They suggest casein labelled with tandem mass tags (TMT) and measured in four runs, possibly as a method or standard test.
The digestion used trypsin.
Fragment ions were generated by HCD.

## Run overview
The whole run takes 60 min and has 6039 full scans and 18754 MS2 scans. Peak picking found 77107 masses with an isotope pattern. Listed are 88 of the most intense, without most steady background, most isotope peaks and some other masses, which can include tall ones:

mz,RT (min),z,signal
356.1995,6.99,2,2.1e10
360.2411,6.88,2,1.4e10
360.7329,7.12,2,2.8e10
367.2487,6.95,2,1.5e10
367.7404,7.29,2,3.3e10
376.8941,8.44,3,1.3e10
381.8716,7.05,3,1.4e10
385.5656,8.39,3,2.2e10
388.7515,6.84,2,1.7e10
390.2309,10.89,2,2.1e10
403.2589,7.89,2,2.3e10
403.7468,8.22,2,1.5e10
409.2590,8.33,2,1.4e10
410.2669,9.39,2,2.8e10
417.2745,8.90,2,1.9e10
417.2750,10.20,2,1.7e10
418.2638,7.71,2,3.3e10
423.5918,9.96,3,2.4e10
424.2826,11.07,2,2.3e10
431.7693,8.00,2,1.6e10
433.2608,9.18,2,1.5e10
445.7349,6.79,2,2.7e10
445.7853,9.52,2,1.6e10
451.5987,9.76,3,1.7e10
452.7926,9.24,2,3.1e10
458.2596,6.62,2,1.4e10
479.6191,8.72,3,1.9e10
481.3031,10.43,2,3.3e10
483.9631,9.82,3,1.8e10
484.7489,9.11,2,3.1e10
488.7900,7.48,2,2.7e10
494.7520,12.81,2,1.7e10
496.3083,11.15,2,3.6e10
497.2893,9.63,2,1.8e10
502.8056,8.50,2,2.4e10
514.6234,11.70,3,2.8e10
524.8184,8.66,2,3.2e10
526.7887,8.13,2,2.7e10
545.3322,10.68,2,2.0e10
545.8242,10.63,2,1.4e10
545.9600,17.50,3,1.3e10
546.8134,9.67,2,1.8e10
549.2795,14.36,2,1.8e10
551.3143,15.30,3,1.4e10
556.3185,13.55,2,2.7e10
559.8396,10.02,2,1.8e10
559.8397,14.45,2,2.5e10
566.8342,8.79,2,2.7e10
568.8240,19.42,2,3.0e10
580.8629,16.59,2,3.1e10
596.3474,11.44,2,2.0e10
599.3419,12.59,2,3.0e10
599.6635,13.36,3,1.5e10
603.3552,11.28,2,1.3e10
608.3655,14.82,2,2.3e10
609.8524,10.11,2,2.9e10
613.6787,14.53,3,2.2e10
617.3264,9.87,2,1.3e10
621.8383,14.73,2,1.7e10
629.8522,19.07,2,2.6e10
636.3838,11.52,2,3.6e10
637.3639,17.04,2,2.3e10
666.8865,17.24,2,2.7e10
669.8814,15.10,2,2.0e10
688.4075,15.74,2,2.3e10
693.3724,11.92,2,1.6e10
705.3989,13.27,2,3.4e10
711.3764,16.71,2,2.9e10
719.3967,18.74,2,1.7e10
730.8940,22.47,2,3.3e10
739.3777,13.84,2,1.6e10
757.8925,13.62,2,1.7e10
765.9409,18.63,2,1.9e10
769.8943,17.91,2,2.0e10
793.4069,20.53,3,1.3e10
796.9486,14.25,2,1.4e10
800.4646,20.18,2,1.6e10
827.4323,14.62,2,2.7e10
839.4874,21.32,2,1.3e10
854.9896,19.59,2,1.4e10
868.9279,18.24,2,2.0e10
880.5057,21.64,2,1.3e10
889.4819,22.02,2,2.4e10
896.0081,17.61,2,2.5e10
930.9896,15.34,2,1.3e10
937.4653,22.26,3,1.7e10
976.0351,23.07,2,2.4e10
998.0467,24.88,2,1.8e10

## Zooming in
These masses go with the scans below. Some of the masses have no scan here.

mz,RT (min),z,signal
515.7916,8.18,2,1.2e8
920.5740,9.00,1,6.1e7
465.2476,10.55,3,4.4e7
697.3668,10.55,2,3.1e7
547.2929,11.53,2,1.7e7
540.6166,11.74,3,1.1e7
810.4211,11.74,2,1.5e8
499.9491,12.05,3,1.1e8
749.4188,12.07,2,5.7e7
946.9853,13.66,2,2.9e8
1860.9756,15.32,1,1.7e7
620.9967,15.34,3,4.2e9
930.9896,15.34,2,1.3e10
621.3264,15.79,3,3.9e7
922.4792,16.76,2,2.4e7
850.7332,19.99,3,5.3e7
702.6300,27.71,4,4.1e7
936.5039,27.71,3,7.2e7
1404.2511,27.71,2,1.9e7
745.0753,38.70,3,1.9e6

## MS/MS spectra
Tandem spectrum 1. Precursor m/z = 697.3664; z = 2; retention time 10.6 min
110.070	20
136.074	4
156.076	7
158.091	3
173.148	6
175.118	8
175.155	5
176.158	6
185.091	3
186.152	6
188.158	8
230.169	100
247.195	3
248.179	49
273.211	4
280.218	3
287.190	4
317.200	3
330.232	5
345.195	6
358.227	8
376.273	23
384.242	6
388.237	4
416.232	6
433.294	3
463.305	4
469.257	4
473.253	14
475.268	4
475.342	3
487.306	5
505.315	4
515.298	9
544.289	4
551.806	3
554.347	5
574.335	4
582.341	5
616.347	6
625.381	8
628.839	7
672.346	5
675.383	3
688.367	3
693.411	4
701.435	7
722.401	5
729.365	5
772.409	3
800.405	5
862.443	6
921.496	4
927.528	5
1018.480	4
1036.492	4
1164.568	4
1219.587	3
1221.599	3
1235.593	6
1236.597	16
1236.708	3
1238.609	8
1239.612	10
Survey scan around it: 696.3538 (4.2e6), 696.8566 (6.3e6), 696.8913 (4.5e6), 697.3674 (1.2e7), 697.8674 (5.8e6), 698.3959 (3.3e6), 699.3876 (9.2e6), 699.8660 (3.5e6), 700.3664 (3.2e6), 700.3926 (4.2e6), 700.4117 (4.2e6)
Explained peaks:
230.169 → whole tag
287.190 → b1
330.232 → a2
358.227 → b2
376.273 → y1
463.305 → y2
473.253 → b3
544.289 → b4
672.346 → b5
688.367 → p-H2O²⁺
722.401 → y5
729.365 → b6
772.409 → a7
800.405 → b7
921.496 → y7
1018.480 → b9
Ranking: {"(tmt)-GADAQGAMSK(tmt)": "90%"}

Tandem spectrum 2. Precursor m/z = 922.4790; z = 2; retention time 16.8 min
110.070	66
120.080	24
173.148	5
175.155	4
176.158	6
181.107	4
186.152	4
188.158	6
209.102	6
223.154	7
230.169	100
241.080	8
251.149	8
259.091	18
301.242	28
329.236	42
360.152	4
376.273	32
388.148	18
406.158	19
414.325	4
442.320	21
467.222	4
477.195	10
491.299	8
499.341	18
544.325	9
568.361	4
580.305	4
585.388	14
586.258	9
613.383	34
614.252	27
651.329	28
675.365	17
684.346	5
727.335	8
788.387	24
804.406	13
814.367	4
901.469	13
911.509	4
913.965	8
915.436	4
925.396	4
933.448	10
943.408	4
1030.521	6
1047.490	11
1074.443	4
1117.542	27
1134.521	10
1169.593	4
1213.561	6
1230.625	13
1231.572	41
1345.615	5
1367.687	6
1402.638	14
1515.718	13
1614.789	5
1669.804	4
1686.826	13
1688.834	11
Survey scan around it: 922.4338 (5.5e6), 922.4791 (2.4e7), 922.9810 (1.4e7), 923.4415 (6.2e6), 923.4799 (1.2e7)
Explained peaks:
230.169 → whole tag
301.242 → a1
329.236 → b1
376.273 → y1
414.325 → a2
442.320 → b2
499.341 → b3
544.325 → y3
585.388 → a4
613.383 → b4
675.365 → y4
804.406 → y5
911.509 → b7
913.965 → p-NH3²⁺
915.436 → y6-H2O
933.448 → y6
1047.490 → y7
1134.521 → y8
1169.593 → b9
1213.561 → y9-H2O
1231.572 → y9
1345.615 → y10
1402.638 → y11
1515.718 → y12
Ranking: {"(tmt)-VLGNPSNEEMN(-nh3)AK(tmt)": "70%"}

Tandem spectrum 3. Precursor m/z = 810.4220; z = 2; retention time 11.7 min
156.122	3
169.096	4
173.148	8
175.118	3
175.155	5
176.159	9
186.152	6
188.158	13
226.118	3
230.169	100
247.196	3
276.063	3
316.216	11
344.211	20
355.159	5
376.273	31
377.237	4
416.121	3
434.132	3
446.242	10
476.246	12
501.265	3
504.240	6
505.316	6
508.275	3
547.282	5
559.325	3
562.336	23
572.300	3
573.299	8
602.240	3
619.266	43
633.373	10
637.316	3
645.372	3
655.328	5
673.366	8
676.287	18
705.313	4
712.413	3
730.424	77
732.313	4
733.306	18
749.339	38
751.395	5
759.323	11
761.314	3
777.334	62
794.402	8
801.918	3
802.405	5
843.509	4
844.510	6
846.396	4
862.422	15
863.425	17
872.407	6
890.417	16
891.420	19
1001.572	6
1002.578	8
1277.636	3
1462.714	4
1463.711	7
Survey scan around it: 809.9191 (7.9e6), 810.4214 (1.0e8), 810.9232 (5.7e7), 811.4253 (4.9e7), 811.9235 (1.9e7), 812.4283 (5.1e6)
Explained peaks:
169.096 → PA internal
226.118 → PAG internal
230.169 → whole tag
276.063 → C(cam)D internal
316.216 → a1
344.211 → b1
355.159 → PAGE internal
376.273 → y1
434.132 → C(cam)DGT internal
476.246 → a2
504.240 → b2
505.316 → y2
562.336 → y3
602.240 → b3-NH3
619.266 → b3
633.373 → y4
676.287 → b4
712.413 → y5-H2O
730.424 → y5
749.339 → a5
759.323 → b5-H2O
777.334 → b5
843.509 → y6
862.422 → a6
872.407 → b6-H2O
890.417 → b6
891.420 → b6 isotope
1001.572 → y8
Ranking: {"(tmt)-NC(cam)DGTIPAGEK(tmt)": "99%"}

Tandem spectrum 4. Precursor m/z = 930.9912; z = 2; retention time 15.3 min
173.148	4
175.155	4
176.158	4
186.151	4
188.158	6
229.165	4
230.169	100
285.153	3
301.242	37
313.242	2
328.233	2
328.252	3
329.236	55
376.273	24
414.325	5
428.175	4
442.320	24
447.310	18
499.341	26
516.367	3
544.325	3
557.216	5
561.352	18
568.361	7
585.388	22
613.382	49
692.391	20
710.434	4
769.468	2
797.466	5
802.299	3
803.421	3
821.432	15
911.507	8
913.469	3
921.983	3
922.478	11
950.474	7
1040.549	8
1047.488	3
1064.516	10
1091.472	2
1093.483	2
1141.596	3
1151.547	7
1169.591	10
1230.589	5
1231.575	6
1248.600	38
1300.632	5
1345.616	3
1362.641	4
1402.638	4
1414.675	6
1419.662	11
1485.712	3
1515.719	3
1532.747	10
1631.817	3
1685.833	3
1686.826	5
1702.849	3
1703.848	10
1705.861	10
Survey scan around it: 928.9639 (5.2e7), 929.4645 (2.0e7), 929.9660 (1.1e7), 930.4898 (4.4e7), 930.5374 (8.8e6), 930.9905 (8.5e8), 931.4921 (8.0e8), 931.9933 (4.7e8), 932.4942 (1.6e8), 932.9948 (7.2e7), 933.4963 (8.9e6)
Explained peaks:
230.169 → whole tag
285.153 → LGN internal
301.242 → a1
329.236 → b1
376.273 → y1
414.325 → a2
428.175 → PSNE internal
442.320 → b2
447.310 → y2
499.341 → b3
544.325 → y3-NH3
557.216 → PSNEE internal
561.352 → y3
585.388 → a4
613.382 → b4
692.391 → y4
710.434 → b5
769.468 → a6
797.466 → b6
803.421 → y5-H2O
821.432 → y5
911.507 → b7
921.983 → p-H2O²⁺
922.478 → p-NH3²⁺
950.474 → y6
1040.549 → b8
1047.488 → y7-NH3
1064.516 → y7
1141.596 → a9
1151.547 → y8
1169.591 → b9
1230.589 → y9-H2O
1231.575 → y9-NH3
1248.600 → y9
1300.632 → b10
1345.616 → y10-NH3
1362.641 → y10
1402.638 → y11-NH3
1414.675 → b11
1419.662 → y11
1485.712 → b12
1515.719 → y12-NH3
1532.747 → y12
Ranking: {"(tmt)-VLGNPSNEEMNAK(tmt)": "99%"}

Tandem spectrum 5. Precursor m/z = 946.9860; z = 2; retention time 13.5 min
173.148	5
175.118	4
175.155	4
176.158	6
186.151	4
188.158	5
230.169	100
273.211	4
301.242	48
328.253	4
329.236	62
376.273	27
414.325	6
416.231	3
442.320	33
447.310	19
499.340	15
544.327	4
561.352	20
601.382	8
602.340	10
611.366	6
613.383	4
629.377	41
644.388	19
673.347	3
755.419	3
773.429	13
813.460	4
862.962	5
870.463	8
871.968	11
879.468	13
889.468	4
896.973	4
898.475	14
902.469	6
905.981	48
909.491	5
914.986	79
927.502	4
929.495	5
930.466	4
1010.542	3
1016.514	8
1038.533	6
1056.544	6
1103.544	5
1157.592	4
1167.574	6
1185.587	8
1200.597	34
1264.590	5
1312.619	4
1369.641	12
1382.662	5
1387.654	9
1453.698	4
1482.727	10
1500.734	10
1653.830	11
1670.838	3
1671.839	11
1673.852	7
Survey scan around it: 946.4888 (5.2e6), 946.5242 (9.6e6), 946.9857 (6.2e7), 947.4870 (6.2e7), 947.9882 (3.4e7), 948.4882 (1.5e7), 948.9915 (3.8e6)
Explained peaks: none
Ranking: unknown

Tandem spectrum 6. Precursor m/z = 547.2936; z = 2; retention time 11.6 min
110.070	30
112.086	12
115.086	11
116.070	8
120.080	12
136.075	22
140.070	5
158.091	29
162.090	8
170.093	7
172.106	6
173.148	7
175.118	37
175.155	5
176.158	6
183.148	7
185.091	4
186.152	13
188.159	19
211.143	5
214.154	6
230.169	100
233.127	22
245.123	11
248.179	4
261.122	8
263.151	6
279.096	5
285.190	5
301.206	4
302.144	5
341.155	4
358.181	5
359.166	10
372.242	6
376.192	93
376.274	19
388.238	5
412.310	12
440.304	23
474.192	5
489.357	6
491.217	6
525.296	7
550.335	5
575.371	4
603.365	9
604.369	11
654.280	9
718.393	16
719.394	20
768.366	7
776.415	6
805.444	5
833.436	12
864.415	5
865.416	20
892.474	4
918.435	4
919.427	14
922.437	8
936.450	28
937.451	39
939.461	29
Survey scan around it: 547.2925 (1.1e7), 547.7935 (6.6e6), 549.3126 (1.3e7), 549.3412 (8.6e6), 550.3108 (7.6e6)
Explained peaks:
112.086 → R-NH3 immonium
136.075 → Y immonium
158.091 → y1-NH3
175.118 → y1
230.169 → whole tag
245.123 → y2-NH3
302.144 → y3-NH3
358.181 → y4-H2O
359.166 → y4-NH3
376.192 → y4
412.310 → a2
440.304 → b2
474.192 → y5-NH3
491.217 → y5
575.371 → a3
603.365 → b3
654.280 → y6
718.393 → b4
Ranking: {"(tmt)-PLYDGGSR": "95%"}

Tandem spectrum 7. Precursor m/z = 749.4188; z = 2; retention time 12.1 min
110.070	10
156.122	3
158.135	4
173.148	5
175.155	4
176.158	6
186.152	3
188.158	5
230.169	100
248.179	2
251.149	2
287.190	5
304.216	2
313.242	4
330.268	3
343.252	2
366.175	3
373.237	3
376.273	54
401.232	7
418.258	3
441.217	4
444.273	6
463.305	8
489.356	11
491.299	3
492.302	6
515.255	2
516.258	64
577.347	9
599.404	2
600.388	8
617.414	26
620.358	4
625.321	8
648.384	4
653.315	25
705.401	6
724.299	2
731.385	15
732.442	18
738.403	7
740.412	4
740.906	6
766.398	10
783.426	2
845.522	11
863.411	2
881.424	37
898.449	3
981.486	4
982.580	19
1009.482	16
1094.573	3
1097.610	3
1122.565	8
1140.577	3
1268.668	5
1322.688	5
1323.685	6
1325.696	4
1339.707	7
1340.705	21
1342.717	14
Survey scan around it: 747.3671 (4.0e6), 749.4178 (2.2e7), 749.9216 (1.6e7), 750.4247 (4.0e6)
Explained peaks:
110.070 → H immonium
230.169 → whole tag
251.149 → HL internal
287.190 → b1
366.175 → DHL internal
373.237 → a2
376.273 → y1
401.232 → b2
441.217 → b6²⁺
489.356 → y2
516.258 → b3
599.404 → y3-H2O
600.388 → y3-NH3
617.414 → y3
625.321 → a4
653.315 → b4
732.442 → y4
738.403 → a5
740.412 → p-H2O²⁺
740.906 → p-NH3²⁺
766.398 → b5
845.522 → y5
863.411 → b6-H2O
881.424 → b6
981.486 → a7
982.580 → y6
1009.482 → b7
1094.573 → a8
1097.610 → y7
1122.565 → b8
Ranking: {"(tmt)-GNDHLDQLK(tmt)": "99%"}

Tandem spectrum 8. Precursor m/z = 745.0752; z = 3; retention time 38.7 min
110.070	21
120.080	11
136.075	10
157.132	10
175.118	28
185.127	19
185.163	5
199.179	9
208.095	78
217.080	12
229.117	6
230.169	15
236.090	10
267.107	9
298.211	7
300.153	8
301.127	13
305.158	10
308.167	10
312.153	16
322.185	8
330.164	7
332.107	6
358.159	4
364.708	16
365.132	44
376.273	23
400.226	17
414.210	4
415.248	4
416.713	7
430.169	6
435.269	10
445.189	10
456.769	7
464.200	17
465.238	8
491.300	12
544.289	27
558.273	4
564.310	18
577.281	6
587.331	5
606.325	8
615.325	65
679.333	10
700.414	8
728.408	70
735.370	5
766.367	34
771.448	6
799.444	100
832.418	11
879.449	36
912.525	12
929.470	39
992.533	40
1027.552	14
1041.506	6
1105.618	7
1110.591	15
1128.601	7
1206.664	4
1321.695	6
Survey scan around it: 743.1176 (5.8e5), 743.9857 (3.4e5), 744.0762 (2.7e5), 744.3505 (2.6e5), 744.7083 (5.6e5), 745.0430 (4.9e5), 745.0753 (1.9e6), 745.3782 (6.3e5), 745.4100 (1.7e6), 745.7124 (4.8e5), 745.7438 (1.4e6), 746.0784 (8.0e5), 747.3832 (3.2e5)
Explained peaks:
120.080 → F immonium
157.132 → AL-CO internal
175.118 → y1
185.127 → AL internal
217.080 → DT internal
229.117 → ID internal
230.169 → whole tag
298.211 → LAI internal
300.153 → AID internal
305.158 → y2-NH3
312.153 → IDT-H2O internal
322.185 → y2
330.164 → IDT internal
332.107 → SDE internal
358.159 → DEL internal
415.248 → b2
435.269 → y3
445.189 → ISDE internal
544.289 → b3
564.310 → y4
587.331 → a4
615.325 → b4
679.333 → y5
700.414 → a5
728.408 → b5
766.367 → y6
771.448 → a6
799.444 → b6
879.449 → y7
912.525 → b7
992.533 → y8
1027.552 → b8
1105.618 → y9
1110.591 → b9-H2O
1128.601 → b9
1206.664 → y10
1321.695 → y11
Ranking: {"(tmt)-ANEALAIDTLLISDELFR": "99%"}

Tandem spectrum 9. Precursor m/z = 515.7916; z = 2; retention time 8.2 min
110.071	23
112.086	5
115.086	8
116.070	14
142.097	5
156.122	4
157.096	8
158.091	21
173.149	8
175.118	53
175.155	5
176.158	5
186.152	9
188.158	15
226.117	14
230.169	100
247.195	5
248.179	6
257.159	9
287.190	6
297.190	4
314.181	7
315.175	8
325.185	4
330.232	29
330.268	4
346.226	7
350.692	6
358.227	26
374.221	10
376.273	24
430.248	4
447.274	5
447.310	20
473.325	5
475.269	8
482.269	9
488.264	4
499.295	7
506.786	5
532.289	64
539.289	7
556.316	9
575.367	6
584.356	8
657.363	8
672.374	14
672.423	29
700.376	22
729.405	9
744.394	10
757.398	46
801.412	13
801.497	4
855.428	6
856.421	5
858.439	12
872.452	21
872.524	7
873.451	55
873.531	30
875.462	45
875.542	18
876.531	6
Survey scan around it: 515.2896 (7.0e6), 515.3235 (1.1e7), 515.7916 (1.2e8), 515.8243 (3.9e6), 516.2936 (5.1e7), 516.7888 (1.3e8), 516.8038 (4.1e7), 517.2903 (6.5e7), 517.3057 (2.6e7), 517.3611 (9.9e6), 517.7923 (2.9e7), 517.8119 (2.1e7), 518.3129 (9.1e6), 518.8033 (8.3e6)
Explained peaks:
112.086 → R-NH3 immonium
158.091 → y1-NH3
175.118 → y1
226.117 → GPA internal
230.169 → whole tag
257.159 → y2-NH3
287.190 → b1
314.181 → y3-NH3
325.185 → PAGV internal
346.226 → a2
374.221 → b2
447.274 → a3
475.269 → b3
482.269 → y5-NH3
499.295 → y5
506.786 → p-H2O²⁺
532.289 → b4
539.289 → y6-NH3
556.316 → y6
657.363 → y7
700.376 → b6
729.405 → a7
744.394 → y8
757.398 → b7
Ranking: {"(tmt)-GSTGPAGVR": "99%"}

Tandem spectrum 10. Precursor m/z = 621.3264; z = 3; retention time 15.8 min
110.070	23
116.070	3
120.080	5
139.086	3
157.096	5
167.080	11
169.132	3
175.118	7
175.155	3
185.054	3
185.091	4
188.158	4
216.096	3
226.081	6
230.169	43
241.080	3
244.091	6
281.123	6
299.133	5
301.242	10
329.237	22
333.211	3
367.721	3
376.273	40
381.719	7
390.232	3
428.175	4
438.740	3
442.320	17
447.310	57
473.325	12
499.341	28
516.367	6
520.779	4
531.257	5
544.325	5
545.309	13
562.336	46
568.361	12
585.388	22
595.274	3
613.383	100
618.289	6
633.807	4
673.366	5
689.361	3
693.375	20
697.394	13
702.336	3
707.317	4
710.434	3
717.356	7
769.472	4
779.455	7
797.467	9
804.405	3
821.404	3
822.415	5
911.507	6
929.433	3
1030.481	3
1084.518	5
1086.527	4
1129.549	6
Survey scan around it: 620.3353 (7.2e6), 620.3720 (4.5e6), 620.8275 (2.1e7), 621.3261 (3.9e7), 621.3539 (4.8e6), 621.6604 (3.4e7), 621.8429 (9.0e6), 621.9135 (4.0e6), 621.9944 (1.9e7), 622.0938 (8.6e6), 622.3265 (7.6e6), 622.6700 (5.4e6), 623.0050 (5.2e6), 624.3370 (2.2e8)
Against scan 4, this peptide measures about 0.99 Da heavier. Recurring here: scan 4's b2, b3, b4, b5, b6, b7, y1 and y2. Shifted by that mass: that scan's y3 to 562.336, y4 to 693.375, y5 to 822.415.
Explained peaks:
157.096 → PS-CO internal
167.080 → PS-H2O internal
185.091 → PS internal
216.096 → NE-CO internal
226.081 → NE-H2O internal
230.169 → whole tag
244.091 → NE internal
281.123 → NPS-H2O internal
299.133 → NPS internal
301.242 → a1
329.237 → b1
376.273 → y1
428.175 → PSNE internal
442.320 → b2
447.310 → y2
499.341 → b3
544.325 → y3-H2O
545.309 → y3-NH3
562.336 → y3
585.388 → a4
613.383 → b4
693.375 → y4
710.434 → b5
769.472 → a6
779.455 → b6-H2O
797.467 → b6
804.405 → y5-H2O
822.415 → y5
911.507 → b7
Ranking: {"(tmt)-VLGNPSNEEMN(deam)AK(tmt)": "99%"}

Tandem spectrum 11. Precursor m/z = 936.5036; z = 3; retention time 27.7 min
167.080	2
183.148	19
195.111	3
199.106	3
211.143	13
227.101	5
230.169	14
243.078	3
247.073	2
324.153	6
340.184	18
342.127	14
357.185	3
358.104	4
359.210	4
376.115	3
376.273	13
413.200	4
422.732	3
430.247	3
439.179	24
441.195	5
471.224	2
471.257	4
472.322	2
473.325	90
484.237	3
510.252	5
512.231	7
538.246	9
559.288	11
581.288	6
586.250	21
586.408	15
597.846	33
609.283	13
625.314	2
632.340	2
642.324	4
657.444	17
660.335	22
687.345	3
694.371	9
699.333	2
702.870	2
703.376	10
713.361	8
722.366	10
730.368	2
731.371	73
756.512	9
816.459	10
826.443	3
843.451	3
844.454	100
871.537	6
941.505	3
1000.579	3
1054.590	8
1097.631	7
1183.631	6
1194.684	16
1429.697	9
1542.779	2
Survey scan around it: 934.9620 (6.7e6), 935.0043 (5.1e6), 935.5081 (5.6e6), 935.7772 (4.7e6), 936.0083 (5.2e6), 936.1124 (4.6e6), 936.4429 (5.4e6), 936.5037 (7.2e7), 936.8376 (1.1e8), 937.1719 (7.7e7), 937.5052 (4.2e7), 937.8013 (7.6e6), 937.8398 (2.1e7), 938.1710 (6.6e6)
Explained peaks:
183.148 → LP-CO internal
195.111 → PP internal
199.106 → PE-CO internal
211.143 → LP internal
227.101 → PE internal
230.169 → whole tag
247.073 → MD internal
324.153 → PPE internal
340.184 → PIE internal
342.127 → PED internal
358.104 → EMD-H2O internal
359.210 → b1
376.115 → EMD internal
376.273 → y1
430.247 → b2
439.179 → PPED internal
441.195 → PEDV internal
471.224 → PIEM internal
473.325 → y2
512.231 → PEDVA internal
538.246 → PPEDV internal
559.288 → b3
586.250 → PIEMD internal
586.408 → y3
597.846 → y9²⁺
609.283 → PPEDVA internal
625.314 → PEDVAL internal
632.340 → a4
642.324 → b4-H2O
657.444 → y4
660.335 → b4
699.333 → PIEMDL internal
703.376 → a5
713.361 → b5-H2O
731.371 → b5
756.512 → y5
816.459 → a6
826.443 → b6-H2O
844.454 → b6
871.537 → y6
941.505 → b7
1000.579 → y7
1054.590 → b8
1097.631 → y8
1183.631 → b9
1194.684 → y9
1429.697 → b11
1542.779 → b12
Ranking: {"(tmt)-EAETALPIEMDLAPPEDVALPK(tmt)": "99%"}

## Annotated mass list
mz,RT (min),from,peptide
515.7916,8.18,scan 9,(tmt)-GSTGPAGVR
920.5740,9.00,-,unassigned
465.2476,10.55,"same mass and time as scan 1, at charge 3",(tmt)-GADAQGAMSK(tmt)
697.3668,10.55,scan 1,(tmt)-GADAQGAMSK(tmt)
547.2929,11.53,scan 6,(tmt)-PLYDGGSR
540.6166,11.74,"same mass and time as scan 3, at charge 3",(tmt)-NC(cam)DGTIPAGEK(tmt)
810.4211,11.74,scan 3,(tmt)-NC(cam)DGTIPAGEK(tmt)
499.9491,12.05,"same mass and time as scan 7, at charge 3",(tmt)-GNDHLDQLK(tmt)
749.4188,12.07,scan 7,(tmt)-GNDHLDQLK(tmt)
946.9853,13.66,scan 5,unassigned
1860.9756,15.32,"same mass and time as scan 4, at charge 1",(tmt)-VLGNPSNEEMNAK(tmt)
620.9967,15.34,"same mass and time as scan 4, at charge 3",(tmt)-VLGNPSNEEMNAK(tmt)
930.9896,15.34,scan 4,(tmt)-VLGNPSNEEMNAK(tmt)
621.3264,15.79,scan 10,(tmt)-VLGNPSNEEMN(deam)AK(tmt)
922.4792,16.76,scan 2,(tmt)-VLGNPSNEEMN(-nh3)AK(tmt) (uncertain)
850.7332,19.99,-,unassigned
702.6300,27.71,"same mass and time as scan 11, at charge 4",(tmt)-EAETALPIEMDLAPPEDVALPK(tmt)
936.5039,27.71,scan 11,(tmt)-EAETALPIEMDLAPPEDVALPK(tmt)
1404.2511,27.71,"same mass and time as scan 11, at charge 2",(tmt)-EAETALPIEMDLAPPEDVALPK(tmt)
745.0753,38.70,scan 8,(tmt)-ANEALAIDTLLISDELFR